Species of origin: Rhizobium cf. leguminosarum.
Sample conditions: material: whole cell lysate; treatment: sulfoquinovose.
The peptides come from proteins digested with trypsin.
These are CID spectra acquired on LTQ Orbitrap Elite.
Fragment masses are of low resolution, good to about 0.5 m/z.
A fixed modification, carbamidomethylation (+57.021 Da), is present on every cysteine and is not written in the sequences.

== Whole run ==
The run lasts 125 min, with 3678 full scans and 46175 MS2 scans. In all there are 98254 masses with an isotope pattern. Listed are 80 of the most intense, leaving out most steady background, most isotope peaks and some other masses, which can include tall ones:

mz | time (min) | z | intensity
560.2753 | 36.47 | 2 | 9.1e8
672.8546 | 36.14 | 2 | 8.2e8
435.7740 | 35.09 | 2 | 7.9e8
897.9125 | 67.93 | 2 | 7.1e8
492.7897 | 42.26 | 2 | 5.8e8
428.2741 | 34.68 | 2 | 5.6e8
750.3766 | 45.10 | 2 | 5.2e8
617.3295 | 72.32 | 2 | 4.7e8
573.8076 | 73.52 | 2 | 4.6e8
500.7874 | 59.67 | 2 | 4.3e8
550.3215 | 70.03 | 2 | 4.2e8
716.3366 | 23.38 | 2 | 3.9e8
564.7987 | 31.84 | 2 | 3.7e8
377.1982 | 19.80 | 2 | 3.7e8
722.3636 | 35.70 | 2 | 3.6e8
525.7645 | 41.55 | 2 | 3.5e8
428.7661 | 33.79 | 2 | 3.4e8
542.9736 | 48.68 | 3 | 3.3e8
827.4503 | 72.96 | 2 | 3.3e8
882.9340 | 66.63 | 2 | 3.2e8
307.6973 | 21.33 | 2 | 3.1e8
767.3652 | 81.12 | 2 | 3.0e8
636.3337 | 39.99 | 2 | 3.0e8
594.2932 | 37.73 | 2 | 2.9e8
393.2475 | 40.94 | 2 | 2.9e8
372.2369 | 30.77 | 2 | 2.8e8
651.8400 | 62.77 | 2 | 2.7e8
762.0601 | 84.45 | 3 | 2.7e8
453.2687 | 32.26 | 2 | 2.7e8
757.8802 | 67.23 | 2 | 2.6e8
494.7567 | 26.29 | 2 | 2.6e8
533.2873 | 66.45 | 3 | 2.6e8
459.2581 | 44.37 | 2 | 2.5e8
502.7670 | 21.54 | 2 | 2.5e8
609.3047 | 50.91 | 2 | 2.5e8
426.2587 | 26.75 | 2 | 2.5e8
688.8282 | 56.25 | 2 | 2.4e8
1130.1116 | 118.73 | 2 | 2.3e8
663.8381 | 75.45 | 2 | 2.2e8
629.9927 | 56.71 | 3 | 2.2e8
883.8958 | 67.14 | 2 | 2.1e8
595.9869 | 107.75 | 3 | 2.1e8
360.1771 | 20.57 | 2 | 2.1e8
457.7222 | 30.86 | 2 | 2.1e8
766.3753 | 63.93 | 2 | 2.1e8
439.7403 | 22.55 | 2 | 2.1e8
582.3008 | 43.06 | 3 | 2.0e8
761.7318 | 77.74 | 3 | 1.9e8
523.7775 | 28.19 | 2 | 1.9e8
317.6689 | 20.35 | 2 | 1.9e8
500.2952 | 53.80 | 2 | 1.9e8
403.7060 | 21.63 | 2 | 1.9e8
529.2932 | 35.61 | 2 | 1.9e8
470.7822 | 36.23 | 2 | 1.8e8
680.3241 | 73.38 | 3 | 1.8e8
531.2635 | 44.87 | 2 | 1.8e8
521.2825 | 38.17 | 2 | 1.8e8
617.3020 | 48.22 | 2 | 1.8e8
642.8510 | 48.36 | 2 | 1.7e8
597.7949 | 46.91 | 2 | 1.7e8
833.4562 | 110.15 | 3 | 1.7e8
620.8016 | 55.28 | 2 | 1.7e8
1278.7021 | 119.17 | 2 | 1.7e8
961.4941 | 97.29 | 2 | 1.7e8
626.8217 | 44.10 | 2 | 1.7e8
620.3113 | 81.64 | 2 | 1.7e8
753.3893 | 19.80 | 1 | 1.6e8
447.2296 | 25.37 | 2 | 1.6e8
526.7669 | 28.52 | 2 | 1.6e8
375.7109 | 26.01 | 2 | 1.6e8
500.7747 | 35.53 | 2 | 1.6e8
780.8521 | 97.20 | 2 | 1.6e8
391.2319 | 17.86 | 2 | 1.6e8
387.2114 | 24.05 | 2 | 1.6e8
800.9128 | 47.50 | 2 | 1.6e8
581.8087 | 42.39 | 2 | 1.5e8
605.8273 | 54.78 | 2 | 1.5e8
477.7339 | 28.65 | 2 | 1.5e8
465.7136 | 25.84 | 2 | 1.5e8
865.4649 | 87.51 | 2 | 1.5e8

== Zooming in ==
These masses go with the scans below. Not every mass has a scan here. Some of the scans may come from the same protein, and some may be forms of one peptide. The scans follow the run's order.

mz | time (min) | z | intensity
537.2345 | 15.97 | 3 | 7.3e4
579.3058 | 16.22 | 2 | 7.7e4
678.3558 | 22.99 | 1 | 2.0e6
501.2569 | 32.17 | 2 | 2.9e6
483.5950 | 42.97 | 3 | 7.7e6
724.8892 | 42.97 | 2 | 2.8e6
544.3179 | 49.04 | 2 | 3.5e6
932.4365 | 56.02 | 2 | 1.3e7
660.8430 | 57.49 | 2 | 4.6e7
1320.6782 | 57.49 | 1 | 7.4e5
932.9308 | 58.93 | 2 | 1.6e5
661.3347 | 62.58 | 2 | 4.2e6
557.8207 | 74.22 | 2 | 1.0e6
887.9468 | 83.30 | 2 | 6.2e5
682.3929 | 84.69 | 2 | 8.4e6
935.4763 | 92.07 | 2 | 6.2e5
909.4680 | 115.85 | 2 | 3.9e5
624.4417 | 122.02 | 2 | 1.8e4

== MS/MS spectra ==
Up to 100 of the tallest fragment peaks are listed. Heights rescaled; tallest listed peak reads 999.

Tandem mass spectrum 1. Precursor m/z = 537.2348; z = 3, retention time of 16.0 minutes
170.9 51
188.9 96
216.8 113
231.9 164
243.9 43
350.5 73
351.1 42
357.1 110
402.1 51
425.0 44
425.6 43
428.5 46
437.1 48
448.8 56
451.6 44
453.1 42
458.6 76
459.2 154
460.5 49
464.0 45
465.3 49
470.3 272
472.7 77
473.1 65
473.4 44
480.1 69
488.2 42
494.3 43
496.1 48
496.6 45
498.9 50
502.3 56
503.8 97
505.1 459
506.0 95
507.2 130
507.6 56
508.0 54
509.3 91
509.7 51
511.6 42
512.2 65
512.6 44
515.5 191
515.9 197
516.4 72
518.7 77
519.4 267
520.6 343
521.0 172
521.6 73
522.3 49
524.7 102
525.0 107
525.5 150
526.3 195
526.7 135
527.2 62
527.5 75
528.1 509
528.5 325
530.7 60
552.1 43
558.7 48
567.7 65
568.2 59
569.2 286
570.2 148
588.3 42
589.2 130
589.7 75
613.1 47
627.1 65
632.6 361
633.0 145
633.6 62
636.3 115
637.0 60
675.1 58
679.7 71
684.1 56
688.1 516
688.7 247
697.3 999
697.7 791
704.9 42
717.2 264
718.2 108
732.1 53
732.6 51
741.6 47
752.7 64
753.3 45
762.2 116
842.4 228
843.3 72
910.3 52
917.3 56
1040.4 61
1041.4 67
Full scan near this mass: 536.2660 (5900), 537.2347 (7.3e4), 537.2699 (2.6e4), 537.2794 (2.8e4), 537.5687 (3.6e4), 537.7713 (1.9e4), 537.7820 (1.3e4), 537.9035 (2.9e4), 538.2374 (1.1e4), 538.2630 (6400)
First choice: SEESHPNESHMTPK
Assignment confidence: 99%
From: Probable potassium transport system protein Kup (kup, A0A7Y2RAM5, Rhizobium laguerreae)
Peak assignments: 520.6 = y9(2+), 589.2 = y10(2+), 632.6 = y11(2+), 697.3 = y12(2+), 762.2 = y13(2+), 910.3 = b8, 1040.4 = y9

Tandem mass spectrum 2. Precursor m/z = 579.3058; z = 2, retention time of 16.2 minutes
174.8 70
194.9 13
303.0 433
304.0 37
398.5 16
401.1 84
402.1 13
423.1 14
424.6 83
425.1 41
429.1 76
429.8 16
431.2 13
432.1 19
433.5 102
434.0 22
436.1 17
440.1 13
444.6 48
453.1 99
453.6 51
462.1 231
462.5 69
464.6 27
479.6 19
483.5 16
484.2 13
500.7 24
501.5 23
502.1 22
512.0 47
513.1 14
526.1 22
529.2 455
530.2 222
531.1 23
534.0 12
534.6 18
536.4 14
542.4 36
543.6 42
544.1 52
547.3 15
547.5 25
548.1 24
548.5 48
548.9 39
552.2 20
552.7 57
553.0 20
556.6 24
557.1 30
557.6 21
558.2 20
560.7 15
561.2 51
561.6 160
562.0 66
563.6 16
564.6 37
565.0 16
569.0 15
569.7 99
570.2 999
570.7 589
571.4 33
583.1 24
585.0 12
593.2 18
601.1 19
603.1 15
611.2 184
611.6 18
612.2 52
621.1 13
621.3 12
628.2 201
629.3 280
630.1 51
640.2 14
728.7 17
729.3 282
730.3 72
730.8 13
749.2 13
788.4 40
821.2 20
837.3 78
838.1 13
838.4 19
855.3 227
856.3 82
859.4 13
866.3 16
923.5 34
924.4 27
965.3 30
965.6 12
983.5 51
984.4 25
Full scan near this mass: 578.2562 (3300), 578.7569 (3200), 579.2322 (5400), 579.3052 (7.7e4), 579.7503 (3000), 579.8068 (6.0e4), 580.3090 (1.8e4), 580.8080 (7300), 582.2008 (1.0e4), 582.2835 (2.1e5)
First choice: AYGHTVPEKR
Assignment confidence: 99%
From: Divalent metal cation transporter MntH (mntH, A0A7Y2RBW4, Rhizobium laguerreae)
Peak assignments: 303.0 = y2, 401.1 = a4, 429.1 = b4, 433.5 = y7(2+), 462.1 = y8(2+), 529.2 = y4, 530.2 = b5, 531.1 = b5 iso1, 570.2 = prec-H2O(2+), 611.2 = b6-H2O or y5-NH3, 628.2 = y5, 629.3 = b6, 630.1 = b6 iso1, 729.3 = y6, 730.3 = y6 iso1, 837.3 = b8-H2O, 838.1 = b8-H2O iso1, 855.3 = b8, 856.3 = b8 iso1, 923.5 = y8, 965.3 = b9-H2O, 983.5 = b9, 984.4 = b9 iso1

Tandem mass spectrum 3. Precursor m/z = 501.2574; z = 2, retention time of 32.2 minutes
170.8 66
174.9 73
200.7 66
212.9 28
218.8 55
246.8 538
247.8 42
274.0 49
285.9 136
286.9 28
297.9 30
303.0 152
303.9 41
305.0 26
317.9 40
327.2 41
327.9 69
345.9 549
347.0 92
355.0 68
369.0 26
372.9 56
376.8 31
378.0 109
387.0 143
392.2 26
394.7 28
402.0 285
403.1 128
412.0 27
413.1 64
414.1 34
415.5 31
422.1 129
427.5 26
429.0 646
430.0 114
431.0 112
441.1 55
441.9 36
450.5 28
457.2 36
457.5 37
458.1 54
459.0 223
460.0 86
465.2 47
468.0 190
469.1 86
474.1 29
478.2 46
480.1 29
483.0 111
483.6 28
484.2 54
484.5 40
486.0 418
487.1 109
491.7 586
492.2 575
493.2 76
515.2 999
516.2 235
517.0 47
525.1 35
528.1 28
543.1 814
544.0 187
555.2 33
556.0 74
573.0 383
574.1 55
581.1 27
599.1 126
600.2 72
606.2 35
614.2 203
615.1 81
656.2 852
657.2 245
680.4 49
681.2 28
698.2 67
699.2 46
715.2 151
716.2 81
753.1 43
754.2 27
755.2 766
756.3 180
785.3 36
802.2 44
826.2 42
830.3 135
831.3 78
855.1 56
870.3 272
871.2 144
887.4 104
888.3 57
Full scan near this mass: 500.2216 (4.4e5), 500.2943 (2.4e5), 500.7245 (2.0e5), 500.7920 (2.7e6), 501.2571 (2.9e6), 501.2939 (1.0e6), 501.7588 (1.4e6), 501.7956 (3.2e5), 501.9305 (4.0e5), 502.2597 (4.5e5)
First choice: MDVLNPNAK
Assignment confidence: 85%
From: Divalent metal cation transporter MntH (mntH, A0A7Y2RBW4, Rhizobium laguerreae)
Peak assignments: 218.8 = a2, 246.8 = b2, 317.9 = a3, 327.9 = b3-H2O, 345.9 = b3, 378.0 = y7(2+), 412.0 = y4-NH3, 429.0 = y4, 430.0 = y4 iso1, 441.1 = b4-H2O, 459.0 = b4, 460.0 = b4 iso1, 492.2 = prec-H2O(2+), 543.1 = y5, 544.0 = y5 iso1, 555.2 = b5-H2O, 556.0 = b5-NH3, 573.0 = b5, 574.1 = b5 iso1, 656.2 = y6, 657.2 = y6 iso1, 755.2 = y7, 756.3 = y7 iso1, 870.3 = y8, 871.2 = y8 iso1

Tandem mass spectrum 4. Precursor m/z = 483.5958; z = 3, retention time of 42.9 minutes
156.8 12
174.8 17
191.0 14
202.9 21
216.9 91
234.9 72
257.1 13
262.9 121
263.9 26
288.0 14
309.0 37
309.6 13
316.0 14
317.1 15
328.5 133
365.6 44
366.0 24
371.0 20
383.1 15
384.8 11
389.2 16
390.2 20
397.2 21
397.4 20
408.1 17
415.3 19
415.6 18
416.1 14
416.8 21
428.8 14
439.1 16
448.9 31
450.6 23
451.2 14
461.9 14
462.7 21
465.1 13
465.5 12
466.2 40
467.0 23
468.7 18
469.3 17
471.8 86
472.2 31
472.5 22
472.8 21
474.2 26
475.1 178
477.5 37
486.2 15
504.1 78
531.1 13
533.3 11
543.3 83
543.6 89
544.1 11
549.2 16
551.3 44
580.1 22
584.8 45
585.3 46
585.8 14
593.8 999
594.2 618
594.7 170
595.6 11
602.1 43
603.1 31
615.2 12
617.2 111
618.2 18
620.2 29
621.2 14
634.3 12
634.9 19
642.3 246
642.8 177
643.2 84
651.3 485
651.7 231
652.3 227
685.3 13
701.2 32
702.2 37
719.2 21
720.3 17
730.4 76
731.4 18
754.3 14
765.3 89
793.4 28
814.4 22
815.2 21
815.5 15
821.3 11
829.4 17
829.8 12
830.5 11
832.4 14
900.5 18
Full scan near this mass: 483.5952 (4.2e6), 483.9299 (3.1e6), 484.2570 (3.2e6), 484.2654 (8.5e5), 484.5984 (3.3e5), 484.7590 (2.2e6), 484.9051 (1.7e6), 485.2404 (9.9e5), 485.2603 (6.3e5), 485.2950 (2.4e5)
First choice: FDTNAAVLIDNKK
Assignment confidence: 99%
From: Large ribosomal subunit protein uL14 (rplN, B5ZYU5, Rhizobium leguminosarum)
Peak assignments: 234.9 = a2, 262.9 = b2, 365.6 = y6(2+), 416.8 = b8(2+), 450.6 = y8(2+), 504.1 = y4, 543.6 = y10(2+), 593.8 = y11(2+), 602.1 = b6-H2O, 617.2 = y5, 618.2 = y5 iso1, 620.2 = b6, 621.2 = b6 iso1, 642.3 = y12-H2O(2+), 651.3 = y12(2+), 701.2 = b7-H2O, 719.2 = b7, 730.4 = y6, 731.4 = y6 iso1

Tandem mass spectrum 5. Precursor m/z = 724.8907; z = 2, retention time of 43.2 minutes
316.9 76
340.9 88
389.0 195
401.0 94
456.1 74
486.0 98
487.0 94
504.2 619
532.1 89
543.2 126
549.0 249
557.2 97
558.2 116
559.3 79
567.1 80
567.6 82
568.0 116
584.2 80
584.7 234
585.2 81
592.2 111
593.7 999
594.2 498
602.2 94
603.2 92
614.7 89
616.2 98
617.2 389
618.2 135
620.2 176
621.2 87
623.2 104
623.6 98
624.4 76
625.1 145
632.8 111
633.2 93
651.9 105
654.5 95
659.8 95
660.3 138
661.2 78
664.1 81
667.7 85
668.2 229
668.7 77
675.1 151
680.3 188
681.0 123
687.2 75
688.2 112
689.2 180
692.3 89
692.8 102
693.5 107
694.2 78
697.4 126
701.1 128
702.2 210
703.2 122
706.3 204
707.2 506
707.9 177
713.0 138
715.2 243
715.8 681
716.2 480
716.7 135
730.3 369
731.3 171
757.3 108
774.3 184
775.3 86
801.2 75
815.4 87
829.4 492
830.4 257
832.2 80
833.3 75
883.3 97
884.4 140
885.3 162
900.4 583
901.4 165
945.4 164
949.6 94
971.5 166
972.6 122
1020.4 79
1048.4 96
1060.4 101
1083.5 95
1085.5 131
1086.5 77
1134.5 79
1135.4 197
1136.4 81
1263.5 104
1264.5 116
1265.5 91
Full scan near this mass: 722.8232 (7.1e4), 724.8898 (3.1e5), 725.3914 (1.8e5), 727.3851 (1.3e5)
The same neutral mass as scan 4, in a different charge state and at about the same time. Shared peaks include scan 4's b6, y4, y5, y6, y10(2+) and y11(2+).
First choice: FDTNAAVLIDNKK
Assignment confidence: 99%
From: Large ribosomal subunit protein uL14 (rplN, B5ZYU5, Rhizobium leguminosarum)
Peak assignments: 389.0 = y3, 504.2 = y4, 532.1 = b5-NH3, 543.2 = y10(2+), 549.0 = b5, 593.7 = y11(2+), 617.2 = y5, 618.2 = y5 iso1, 620.2 = b6, 621.2 = b6 iso1, 702.2 = b7-NH3, 703.2 = b7-NH3 iso1, 715.8 = prec-H2O(2+), 730.3 = y6, 731.3 = y6 iso1, 829.4 = y7, 830.4 = y7 iso1, 832.2 = b8, 883.3 = y8-NH3, 900.4 = y8, 901.4 = y8 iso1, 945.4 = b9, 971.5 = y9, 972.6 = y9 iso1, 1060.4 = b10, 1085.5 = y10, 1086.5 = y10 iso1

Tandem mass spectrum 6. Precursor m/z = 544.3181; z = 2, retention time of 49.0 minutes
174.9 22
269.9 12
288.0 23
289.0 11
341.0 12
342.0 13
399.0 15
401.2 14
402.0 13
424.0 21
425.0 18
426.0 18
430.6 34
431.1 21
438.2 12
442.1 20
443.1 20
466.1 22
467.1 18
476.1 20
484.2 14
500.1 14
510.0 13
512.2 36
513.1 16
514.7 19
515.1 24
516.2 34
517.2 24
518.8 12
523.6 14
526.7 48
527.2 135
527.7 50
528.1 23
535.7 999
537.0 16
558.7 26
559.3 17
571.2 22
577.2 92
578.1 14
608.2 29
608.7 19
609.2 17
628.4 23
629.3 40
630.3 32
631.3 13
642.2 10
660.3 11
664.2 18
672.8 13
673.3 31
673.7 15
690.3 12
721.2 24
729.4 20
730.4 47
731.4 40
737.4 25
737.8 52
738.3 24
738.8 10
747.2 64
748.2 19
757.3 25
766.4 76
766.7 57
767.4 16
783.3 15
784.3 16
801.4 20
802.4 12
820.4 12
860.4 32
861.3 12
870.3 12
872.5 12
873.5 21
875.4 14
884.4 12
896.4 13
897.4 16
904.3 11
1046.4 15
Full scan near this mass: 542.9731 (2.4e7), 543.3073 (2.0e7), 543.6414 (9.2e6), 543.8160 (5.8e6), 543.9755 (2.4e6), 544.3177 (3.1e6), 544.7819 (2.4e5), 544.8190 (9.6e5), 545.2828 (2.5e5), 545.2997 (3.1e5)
First choice: no confident match

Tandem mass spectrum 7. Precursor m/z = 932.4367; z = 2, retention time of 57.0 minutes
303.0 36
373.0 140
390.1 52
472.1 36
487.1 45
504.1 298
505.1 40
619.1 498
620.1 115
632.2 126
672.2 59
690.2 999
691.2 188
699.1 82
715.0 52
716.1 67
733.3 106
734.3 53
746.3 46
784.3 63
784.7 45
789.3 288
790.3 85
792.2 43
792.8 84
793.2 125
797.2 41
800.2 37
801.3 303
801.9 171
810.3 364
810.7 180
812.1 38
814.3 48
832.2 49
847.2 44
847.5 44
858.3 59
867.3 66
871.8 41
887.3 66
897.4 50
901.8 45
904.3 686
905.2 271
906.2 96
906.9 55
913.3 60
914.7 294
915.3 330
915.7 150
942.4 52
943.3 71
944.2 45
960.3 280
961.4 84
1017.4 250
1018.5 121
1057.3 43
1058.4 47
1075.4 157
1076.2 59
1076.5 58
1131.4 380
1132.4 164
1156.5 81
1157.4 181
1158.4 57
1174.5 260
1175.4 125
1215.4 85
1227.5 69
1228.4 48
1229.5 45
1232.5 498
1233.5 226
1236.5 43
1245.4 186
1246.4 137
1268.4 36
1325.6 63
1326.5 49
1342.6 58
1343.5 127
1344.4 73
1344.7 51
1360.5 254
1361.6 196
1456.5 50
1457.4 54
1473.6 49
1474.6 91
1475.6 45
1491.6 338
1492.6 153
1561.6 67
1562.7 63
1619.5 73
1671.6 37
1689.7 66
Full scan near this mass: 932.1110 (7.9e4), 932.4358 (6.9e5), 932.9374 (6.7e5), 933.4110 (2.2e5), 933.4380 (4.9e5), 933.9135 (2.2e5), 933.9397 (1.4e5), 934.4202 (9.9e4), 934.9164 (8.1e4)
First choice: MIQMQTNLDVADNSGAR
Assignment confidence: 99%
From: Large ribosomal subunit protein uL14 (rplN, B5ZYU5, Rhizobium leguminosarum)
Peak assignments: 303.0 = y3, 373.0 = b3, 390.1 = y4, 504.1 = b4 or y5, 619.1 = y6, 620.1 = y6 iso1, 632.2 = b5, 672.2 = y7-H2O, 690.2 = y7, 691.2 = y7 iso1, 716.1 = b6-NH3, 733.3 = b6, 734.3 = b6 iso1, 746.3 = y14(2+), 789.3 = y8, 790.3 = y8 iso1, 801.3 = y15-H2O(2+), 810.3 = y15(2+), 847.2 = b7, 887.3 = y9-NH3, 904.3 = y9, 905.2 = y9 iso1, 942.4 = b8-H2O, 943.3 = b8-NH3, 944.2 = b8-NH3 iso1, 960.3 = b8, 961.4 = b8 iso1, 1017.4 = y10, 1018.5 = y10 iso1, 1057.3 = b9-H2O, 1058.4 = b9-NH3, 1075.4 = b9, 1076.2 = b9 iso1, 1131.4 = y11, 1132.4 = y11 iso1, 1156.5 = b10-H2O, 1157.4 = b10-NH3, 1158.4 = b10-NH3 iso1, 1174.5 = b10, 1175.4 = b10 iso1, 1215.4 = y12-NH3, 1227.5 = b11-H2O, 1232.5 = y12, 1233.5 = y12 iso1, 1245.4 = b11, 1246.4 = b11 iso1, 1343.5 = b12-NH3 or y13-NH3, 1360.5 = y13 or b12, 1456.5 = b13-H2O, 1473.6 = y14-H2O, 1474.6 = b13, 1475.6 = b13 iso1, 1491.6 = y14, 1492.6 = y14 iso1, 1561.6 = b14, 1562.7 = b14 iso1, 1671.6 = b16-H2O, 1689.7 = b16

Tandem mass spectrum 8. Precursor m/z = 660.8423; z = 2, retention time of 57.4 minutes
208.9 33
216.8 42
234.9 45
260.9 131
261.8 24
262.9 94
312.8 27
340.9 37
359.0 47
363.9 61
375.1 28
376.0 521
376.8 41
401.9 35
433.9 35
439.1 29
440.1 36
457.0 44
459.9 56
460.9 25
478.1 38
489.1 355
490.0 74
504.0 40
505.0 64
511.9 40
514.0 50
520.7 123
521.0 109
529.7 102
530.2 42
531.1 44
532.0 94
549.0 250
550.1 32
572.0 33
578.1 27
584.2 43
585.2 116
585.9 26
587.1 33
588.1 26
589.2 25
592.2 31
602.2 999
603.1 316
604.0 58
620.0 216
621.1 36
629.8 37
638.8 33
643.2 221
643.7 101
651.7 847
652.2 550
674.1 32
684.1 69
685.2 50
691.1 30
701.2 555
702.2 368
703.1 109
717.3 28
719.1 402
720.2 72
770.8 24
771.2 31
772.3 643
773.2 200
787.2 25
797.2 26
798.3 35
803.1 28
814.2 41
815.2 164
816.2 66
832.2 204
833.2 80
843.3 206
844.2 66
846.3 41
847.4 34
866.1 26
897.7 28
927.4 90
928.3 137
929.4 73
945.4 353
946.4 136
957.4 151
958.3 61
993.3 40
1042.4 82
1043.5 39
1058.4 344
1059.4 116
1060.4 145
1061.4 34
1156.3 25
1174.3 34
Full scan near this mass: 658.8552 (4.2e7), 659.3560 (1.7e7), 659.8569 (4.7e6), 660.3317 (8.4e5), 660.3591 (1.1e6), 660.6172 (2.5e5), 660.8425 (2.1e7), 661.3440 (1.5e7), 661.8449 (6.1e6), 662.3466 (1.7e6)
Compared with scan 4, this peptide measures about 128.10 Da lighter. Shared peaks include that scan's b2, b6 and b7. Moved by the same mass, divided by the ion's charge: scan 4's y4 to 376.0 (y3 here), y5 to 489.1 (y4 here), y6 to 602.2 (y5 here), y11(2+) to 529.7 (y10(2+) here).
First choice: FDTNAAVLIDNK
Assignment confidence: 99%
From: Large ribosomal subunit protein uL14 (rplN, B5ZYU5, Rhizobium leguminosarum)
Peak assignments: 234.9 = a2, 260.9 = y2, 262.9 = b2, 359.0 = y3-NH3, 363.9 = b3, 376.0 = y3, 376.8 = y3 iso1, 459.9 = b4-H2O, 478.1 = b4, 489.1 = y4, 490.0 = y4 iso1, 520.7 = y10-H2O(2+), 521.0 = a5, 529.7 = y10(2+), 531.1 = b5-H2O, 532.0 = b5-NH3, 549.0 = b5, 550.1 = b5 iso1, 584.2 = y5-H2O, 585.2 = y5-NH3, 602.2 = y5, 603.1 = y5 iso1, 620.0 = b6, 621.1 = b6 iso1, 651.7 = prec-H2O(2+), 691.1 = a7, 701.2 = y6, 719.1 = b7, 720.2 = b7 iso1, 772.3 = y7, 773.2 = y7 iso1, 814.2 = b8-H2O, 815.2 = b8-NH3, 816.2 = b8-NH3 iso1, 832.2 = b8, 833.2 = b8 iso1, 843.3 = y8, 844.2 = y8 iso1, 927.4 = b9-H2O, 928.3 = b9-NH3, 929.4 = b9-NH3 iso1, 945.4 = b9, 946.4 = b9 iso1, 957.4 = y9, 958.3 = y9 iso1, 1042.4 = b10-H2O, 1058.4 = y10, 1059.4 = y10 iso1, 1060.4 = b10, 1061.4 = b10 iso1

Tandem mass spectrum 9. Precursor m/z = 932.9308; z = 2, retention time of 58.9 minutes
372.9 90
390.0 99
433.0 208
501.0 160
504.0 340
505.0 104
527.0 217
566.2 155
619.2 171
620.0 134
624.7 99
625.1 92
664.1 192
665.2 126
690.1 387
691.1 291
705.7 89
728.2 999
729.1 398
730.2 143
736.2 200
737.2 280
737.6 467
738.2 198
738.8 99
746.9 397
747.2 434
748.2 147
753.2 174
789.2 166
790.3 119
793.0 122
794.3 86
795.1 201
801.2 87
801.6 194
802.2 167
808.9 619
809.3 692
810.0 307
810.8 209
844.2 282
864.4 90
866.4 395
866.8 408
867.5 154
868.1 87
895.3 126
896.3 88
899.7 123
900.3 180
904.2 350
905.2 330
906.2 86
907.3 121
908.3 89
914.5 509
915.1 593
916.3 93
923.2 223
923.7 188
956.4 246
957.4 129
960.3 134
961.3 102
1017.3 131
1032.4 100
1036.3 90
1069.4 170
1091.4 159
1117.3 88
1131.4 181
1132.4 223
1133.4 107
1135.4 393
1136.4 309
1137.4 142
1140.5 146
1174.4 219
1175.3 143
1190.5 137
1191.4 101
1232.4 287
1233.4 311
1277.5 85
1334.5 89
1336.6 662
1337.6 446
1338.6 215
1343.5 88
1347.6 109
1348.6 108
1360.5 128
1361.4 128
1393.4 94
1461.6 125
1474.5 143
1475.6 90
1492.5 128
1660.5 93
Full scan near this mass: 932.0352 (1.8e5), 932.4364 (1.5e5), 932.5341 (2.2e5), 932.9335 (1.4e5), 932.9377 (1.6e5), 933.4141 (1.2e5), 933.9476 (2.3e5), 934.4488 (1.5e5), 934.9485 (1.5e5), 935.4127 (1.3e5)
First choice: MIQMQTN[Deamidated]LDVADNSGAR
Assignment confidence: 50%
Other contenders: MIQMQ[Deamidated]TNLDVADNSGAR (15%); MIQ[Deamidated]MQTNLDVADNSGAR (5%)
The doubt is over which residue is modified.
From: Large ribosomal subunit protein uL14 (rplN, B5ZYU5, Rhizobium leguminosarum), if the peptide is right
Peak assignments (top candidate): 372.9 = b3, 390.0 = y4, 504.0 = b4 or y5, 619.2 = y6, 690.1 = y7, 747.2 = y14(2+), 789.2 = y8, 904.2 = y9, 923.7 = prec-H2O(2+), 1017.3 = y10, 1132.4 = y11, 1133.4 = y11 iso1, 1233.4 = y12, 1343.5 = b12-H2O or y13-H2O, 1361.4 = y13 or b12, 1492.5 = y14

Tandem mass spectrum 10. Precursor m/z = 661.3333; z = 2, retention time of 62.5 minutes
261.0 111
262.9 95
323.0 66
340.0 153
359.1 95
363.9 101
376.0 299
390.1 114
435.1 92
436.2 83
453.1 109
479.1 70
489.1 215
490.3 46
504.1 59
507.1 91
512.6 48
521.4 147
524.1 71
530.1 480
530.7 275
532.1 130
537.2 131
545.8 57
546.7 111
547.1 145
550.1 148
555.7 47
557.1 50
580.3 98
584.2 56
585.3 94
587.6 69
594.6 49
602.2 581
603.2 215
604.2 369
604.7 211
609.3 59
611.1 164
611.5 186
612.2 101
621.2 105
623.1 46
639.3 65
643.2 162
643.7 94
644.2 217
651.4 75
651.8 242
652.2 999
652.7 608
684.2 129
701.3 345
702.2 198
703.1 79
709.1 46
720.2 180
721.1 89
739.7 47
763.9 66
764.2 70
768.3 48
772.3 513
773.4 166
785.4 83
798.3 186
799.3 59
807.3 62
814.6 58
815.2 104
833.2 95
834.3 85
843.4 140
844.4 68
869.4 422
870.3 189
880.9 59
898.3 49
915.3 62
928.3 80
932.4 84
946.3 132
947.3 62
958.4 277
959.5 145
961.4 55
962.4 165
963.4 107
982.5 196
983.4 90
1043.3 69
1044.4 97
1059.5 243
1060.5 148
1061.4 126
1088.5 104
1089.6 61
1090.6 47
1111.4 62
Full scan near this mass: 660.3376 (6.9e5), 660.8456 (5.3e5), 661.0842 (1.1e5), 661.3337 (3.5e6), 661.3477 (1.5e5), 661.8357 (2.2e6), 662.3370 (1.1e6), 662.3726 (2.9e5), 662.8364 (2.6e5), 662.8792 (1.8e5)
Relative to scan 8, the neutral mass is about 0.98 Da heavier. The peaks in common include that scan's y2, y3, y4, y5, y6, y7, y8 and y10(2+).
First choice: FDTN[Deamidated]AAVLIDNK
Assignment confidence: 99%
From: Large ribosomal subunit protein uL14 (rplN, B5ZYU5, Rhizobium leguminosarum)
Peak assignments: 261.0 = y2, 262.9 = b2, 359.1 = y3-NH3, 363.9 = b3, 376.0 = y3, 479.1 = b4, 489.1 = y4, 490.3 = y4 iso1, 530.1 = y10(2+), 532.1 = b5-H2O, 550.1 = b5, 584.2 = y5-H2O, 585.3 = y5-NH3, 602.2 = y5, 603.2 = y5 iso1, 621.2 = b6, 652.2 = prec-H2O(2+), 701.3 = y6, 720.2 = b7, 721.1 = b7 iso1, 772.3 = y7, 773.4 = y7 iso1, 833.2 = b8, 843.4 = y8, 844.4 = y8 iso1, 928.3 = b9-H2O, 946.3 = b9, 947.3 = b9 iso1, 958.4 = y9, 959.5 = y9 iso1, 1043.3 = b10-H2O, 1059.5 = y10, 1060.5 = y10 iso1

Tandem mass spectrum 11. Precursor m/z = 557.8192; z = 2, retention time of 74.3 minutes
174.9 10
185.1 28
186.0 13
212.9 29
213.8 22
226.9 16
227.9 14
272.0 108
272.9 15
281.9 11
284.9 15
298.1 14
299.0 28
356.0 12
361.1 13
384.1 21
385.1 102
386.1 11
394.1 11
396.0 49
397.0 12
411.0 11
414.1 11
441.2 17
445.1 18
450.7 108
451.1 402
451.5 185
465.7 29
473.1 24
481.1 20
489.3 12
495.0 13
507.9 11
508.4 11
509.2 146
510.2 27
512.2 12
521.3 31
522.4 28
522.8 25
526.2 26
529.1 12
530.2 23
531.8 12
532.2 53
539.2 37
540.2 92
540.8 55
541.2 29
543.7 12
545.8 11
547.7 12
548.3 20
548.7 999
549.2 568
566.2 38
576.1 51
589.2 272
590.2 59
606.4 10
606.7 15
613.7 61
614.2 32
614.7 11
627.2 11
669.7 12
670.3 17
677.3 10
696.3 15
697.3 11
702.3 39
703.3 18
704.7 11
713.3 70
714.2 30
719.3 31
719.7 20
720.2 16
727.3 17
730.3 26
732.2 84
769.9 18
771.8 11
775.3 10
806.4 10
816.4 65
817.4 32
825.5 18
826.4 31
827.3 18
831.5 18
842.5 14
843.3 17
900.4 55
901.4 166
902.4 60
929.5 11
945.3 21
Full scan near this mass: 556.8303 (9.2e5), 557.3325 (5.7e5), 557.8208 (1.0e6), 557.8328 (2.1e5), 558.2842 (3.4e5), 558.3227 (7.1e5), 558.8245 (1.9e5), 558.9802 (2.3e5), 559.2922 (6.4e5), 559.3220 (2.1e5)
First choice: QGINLGFLPR
Assignment confidence: 99%
From: Probable potassium transport system protein Kup (kup, A0A7Y2RAM5, Rhizobium laguerreae)
Peak assignments: 272.0 = y2, 299.0 = b3, 385.1 = y3, 386.1 = y3 iso1, 396.0 = b4-NH3, 397.0 = b4-NH3 iso1, 509.2 = b5-NH3, 510.2 = b5-NH3 iso1, 526.2 = b5, 532.2 = y4, 548.7 = prec-H2O(2+), 566.2 = b6-NH3, 589.2 = y5, 590.2 = y5 iso1, 713.3 = b7-NH3, 714.2 = b7-NH3 iso1, 730.3 = b7, 816.4 = y7, 817.4 = y7 iso1

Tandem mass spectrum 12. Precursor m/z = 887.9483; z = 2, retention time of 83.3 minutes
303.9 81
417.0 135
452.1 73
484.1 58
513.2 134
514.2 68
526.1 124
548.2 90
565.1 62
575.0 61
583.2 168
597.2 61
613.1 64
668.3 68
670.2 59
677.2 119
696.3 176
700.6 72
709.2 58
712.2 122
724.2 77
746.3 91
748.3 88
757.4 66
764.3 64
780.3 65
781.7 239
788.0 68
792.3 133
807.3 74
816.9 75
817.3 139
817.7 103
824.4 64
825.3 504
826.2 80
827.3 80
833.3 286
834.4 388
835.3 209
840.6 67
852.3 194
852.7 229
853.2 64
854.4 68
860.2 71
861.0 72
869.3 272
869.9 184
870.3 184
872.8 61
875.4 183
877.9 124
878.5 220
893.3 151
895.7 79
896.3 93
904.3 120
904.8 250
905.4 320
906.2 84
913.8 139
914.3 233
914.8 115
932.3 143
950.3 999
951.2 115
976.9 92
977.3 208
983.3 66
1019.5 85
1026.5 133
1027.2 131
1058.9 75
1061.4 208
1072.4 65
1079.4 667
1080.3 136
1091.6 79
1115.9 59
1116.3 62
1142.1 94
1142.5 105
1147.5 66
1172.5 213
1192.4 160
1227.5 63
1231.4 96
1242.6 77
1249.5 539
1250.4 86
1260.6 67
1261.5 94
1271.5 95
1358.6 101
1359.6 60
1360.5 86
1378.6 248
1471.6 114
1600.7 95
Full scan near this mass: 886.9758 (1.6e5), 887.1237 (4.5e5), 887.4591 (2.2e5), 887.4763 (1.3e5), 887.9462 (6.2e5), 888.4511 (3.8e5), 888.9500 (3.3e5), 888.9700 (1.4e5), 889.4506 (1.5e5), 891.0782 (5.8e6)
First choice: IVALEGLEGTDEMLER
Assignment confidence: 99%
From: LpxI family protein (A4A59_03290, A0A154IET3, Rhizobium leguminosarum)
Peak assignments: 417.0 = y3, 526.1 = b5, 548.2 = y4, 565.1 = b6-H2O, 583.2 = b6, 668.3 = a7, 677.2 = y5, 696.3 = b7, 746.3 = y13(2+), 781.7 = y14(2+), 792.3 = y6, 807.3 = b8-H2O, 825.3 = b8, 826.2 = b8 iso1, 854.4 = a9, 893.3 = y7, 932.3 = y8-H2O, 950.3 = y8, 951.2 = y8 iso1, 983.3 = b10, 1061.4 = y9-H2O, 1079.4 = y9, 1080.3 = y9 iso1, 1192.4 = y10, 1227.5 = b12, 1231.4 = y11-H2O, 1249.5 = y11, 1250.4 = y11 iso1, 1358.6 = b13, 1359.6 = b13 iso1, 1360.5 = y12-H2O, 1378.6 = y12, 1471.6 = b14, 1600.7 = b15

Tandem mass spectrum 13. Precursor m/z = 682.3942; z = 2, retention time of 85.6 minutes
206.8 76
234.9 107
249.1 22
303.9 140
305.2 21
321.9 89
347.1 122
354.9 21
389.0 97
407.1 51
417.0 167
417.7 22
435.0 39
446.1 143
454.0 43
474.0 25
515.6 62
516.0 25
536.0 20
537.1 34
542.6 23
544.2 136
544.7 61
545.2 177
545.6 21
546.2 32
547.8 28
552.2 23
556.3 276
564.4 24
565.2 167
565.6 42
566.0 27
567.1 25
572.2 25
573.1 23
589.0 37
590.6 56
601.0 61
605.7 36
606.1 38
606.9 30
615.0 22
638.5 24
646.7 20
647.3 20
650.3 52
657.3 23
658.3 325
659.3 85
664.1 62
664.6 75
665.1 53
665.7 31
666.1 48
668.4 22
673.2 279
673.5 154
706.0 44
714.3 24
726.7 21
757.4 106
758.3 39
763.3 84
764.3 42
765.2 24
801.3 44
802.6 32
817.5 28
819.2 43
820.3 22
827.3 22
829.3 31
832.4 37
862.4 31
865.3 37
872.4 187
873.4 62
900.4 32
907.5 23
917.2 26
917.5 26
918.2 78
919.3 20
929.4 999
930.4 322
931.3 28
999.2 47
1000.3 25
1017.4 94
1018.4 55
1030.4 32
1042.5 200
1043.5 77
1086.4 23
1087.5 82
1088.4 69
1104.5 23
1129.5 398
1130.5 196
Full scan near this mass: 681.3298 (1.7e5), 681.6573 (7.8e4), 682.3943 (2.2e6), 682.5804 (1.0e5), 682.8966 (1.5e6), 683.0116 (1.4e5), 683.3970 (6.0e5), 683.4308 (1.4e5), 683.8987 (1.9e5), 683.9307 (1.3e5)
First choice: YASIGDVIVVSIK
Assignment confidence: 99%
From: Large ribosomal subunit protein uL14 (rplN, B5ZYU5, Rhizobium leguminosarum)
Peak assignments: 234.9 = b2, 303.9 = b3-H2O, 321.9 = b3, 347.1 = y3, 407.1 = a4, 417.0 = b4-H2O, 446.1 = y4, 474.0 = b5-H2O, 545.2 = y5, 556.3 = y11-H2O(2+), 565.2 = y11(2+), 589.0 = b6-H2O, 658.3 = y6, 659.3 = y6 iso1, 673.2 = prec-H2O(2+), 757.4 = y7, 758.3 = y7 iso1, 801.3 = b8-H2O, 819.2 = b8, 820.3 = b8 iso1, 872.4 = y8, 873.4 = y8 iso1, 900.4 = b9-H2O, 929.4 = y9, 930.4 = y9 iso1, 1017.4 = b10, 1018.4 = b10 iso1, 1042.5 = y10, 1043.5 = y10 iso1, 1086.4 = b11-H2O, 1104.5 = b11, 1129.5 = y11, 1130.5 = y11 iso1

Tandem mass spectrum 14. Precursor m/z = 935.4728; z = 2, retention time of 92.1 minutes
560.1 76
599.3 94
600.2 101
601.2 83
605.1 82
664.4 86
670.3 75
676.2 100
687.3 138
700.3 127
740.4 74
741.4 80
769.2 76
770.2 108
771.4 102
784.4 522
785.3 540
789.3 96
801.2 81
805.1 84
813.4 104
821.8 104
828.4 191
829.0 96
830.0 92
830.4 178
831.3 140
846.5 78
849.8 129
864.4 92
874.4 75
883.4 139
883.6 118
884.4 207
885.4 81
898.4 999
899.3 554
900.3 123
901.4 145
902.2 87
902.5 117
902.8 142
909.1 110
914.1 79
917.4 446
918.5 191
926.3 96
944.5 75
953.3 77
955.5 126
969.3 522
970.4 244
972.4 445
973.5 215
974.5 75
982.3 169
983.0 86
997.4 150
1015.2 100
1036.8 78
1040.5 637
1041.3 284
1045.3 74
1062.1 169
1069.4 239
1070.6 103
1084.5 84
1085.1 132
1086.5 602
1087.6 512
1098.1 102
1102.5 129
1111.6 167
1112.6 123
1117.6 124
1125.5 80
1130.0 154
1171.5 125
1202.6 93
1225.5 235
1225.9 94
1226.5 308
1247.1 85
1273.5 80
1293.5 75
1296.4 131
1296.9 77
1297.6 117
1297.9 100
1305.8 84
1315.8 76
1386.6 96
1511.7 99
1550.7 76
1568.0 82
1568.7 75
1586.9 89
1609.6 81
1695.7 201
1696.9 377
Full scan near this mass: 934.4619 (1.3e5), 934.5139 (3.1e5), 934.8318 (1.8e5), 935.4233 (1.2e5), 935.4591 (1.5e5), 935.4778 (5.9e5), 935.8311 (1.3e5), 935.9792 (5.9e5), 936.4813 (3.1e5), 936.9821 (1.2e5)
First choice: LYIALANAAANPSDYFR
Assignment confidence: 99%
From: Probable potassium transport system protein Kup (kup, A0A7Y2RAM5, Rhizobium laguerreae)
Peak assignments: 600.2 = y4, 670.3 = y5-NH3, 687.3 = y5, 741.4 = b7-H2O, 784.4 = y6, 813.4 = b8-NH3, 830.4 = b8, 883.4 = b9-H2O, 884.4 = b9-NH3, 885.4 = b9-NH3 iso1, 898.4 = y7, 899.3 = y7 iso1, 901.4 = b9, 926.3 = prec-H2O(2+), 944.5 = a10, 955.5 = b10-NH3, 969.3 = y8, 970.4 = y8 iso1, 972.4 = b10, 973.5 = b10 iso1, 1040.5 = y9, 1069.4 = b11-NH3, 1070.6 = b11-NH3 iso1, 1086.5 = b11, 1087.6 = b11 iso1, 1111.6 = y10, 1112.6 = y10 iso1, 1225.5 = y11, 1296.4 = y12, 1695.7 = b16

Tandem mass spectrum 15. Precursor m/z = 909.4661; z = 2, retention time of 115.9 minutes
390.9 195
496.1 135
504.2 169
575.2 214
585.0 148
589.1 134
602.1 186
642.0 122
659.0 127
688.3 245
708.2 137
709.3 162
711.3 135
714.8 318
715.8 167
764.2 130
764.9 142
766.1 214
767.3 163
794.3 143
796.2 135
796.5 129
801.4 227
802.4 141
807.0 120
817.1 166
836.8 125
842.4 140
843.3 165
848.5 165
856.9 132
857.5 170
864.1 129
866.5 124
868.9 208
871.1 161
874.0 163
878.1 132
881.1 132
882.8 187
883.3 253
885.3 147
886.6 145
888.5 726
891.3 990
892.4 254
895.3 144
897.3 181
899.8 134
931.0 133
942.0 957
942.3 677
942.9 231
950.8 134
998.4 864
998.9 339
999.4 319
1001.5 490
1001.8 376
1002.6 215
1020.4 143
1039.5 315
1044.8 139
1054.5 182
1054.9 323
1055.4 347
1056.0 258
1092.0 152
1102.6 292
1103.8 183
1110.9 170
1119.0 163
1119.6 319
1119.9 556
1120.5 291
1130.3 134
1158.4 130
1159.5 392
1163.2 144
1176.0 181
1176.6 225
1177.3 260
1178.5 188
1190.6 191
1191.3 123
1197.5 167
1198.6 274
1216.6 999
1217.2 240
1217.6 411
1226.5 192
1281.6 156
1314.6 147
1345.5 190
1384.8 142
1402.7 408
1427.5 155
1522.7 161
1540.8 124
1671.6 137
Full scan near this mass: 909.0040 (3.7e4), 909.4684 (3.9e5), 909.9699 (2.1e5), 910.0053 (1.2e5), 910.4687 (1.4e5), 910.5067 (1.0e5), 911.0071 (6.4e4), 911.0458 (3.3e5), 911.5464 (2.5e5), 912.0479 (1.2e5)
First choice: ADNDGEGGTLSLLALLMK
Assignment confidence: 99%
From: Probable potassium transport system protein Kup (kup, A0A7Y2RAM5, Rhizobium laguerreae)
Peak assignments: 390.9 = y3, 504.2 = y4, 575.2 = y5, 585.0 = b6-NH3, 602.1 = b6, 642.0 = b7-NH3, 659.0 = b7, 688.3 = y6, 801.4 = y7, 802.4 = y7 iso1, 817.1 = b9, 874.0 = y17(2+), 888.5 = y8, 1001.5 = y9, 1102.6 = y10, 1103.8 = y10 iso1, 1130.3 = b12, 1159.5 = y11, 1198.6 = y12-H2O, 1216.6 = y12, 1226.5 = b13-NH3, 1314.6 = b14, 1345.5 = y13, 1402.7 = y14, 1427.5 = b15, 1522.7 = b16-H2O, 1540.8 = b16, 1671.6 = b17

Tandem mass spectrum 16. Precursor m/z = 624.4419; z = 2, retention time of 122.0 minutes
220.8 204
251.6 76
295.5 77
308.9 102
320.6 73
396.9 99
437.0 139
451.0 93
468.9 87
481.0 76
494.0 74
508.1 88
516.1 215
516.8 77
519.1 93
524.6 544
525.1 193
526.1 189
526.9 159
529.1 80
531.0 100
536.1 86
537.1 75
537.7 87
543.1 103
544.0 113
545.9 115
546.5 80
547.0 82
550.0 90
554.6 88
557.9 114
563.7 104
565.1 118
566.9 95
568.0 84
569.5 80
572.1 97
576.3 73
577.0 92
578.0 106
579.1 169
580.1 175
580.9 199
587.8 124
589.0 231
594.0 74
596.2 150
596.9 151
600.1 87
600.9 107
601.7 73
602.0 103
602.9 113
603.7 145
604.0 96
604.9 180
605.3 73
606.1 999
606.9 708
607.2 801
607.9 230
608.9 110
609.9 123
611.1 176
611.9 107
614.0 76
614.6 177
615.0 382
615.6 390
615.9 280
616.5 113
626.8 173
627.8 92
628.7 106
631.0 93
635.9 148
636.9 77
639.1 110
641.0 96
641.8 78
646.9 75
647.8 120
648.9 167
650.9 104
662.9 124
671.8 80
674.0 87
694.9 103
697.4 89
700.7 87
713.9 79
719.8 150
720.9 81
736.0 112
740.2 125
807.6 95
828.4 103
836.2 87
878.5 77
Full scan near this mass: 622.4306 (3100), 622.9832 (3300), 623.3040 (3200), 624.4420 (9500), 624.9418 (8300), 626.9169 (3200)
First choice: not identified

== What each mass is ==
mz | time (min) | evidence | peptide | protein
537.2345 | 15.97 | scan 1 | SEESHPNESHMTPK | kup
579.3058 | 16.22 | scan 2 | AYGHTVPEKR | mntH
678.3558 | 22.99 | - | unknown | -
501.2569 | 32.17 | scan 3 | MDVLNPNAK | mntH
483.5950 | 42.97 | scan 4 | FDTNAAVLIDNKK | rplN
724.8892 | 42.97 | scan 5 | FDTNAAVLIDNKK | rplN
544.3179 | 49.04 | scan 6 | unknown | -
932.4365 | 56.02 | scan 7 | MIQMQTNLDVADNSGAR | rplN
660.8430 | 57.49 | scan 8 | FDTNAAVLIDNK | rplN
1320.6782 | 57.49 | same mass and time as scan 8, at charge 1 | FDTNAAVLIDNK | rplN
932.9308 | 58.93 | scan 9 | MIQMQTN[Deamidated]LDVADNSGAR (only a guess) | rplN, if the peptide is right
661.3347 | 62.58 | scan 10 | FDTN[Deamidated]AAVLIDNK | rplN
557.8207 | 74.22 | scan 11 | QGINLGFLPR | kup
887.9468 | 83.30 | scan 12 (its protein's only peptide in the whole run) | IVALEGLEGTDEMLER | LpxI family protein (A0A154IET3) (rests on one peptide)
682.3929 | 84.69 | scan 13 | YASIGDVIVVSIK | rplN
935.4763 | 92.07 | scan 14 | LYIALANAAANPSDYFR | kup
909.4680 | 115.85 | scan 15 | ADNDGEGGTLSLLALLMK | kup
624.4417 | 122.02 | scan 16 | unknown | -

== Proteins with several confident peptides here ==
- Scans 1, 11, 14 and 15: 4 peptides of Probable potassium transport system protein Kup (kup, A0A7Y2RAM5, Rhizobium laguerreae). These scans cover residues 2-15, 83-100, 321-330 and 601-617 of its 632 residues.
- Scans 2 and 3: 2 peptides of Divalent metal cation transporter MntH (mntH, A0A7Y2RBW4, Rhizobium laguerreae). These scans cover residues 1-9 and 248-257 of its 446 residues.
- Scans 4, 5, 7, 8, 10 and 13: 4 peptides of Large ribosomal subunit protein uL14 (rplN, B5ZYU5, Rhizobium leguminosarum). These scans cover residues 1-17, 32-44 and 79-91 of its 122 residues. Scan 9 may belong here too.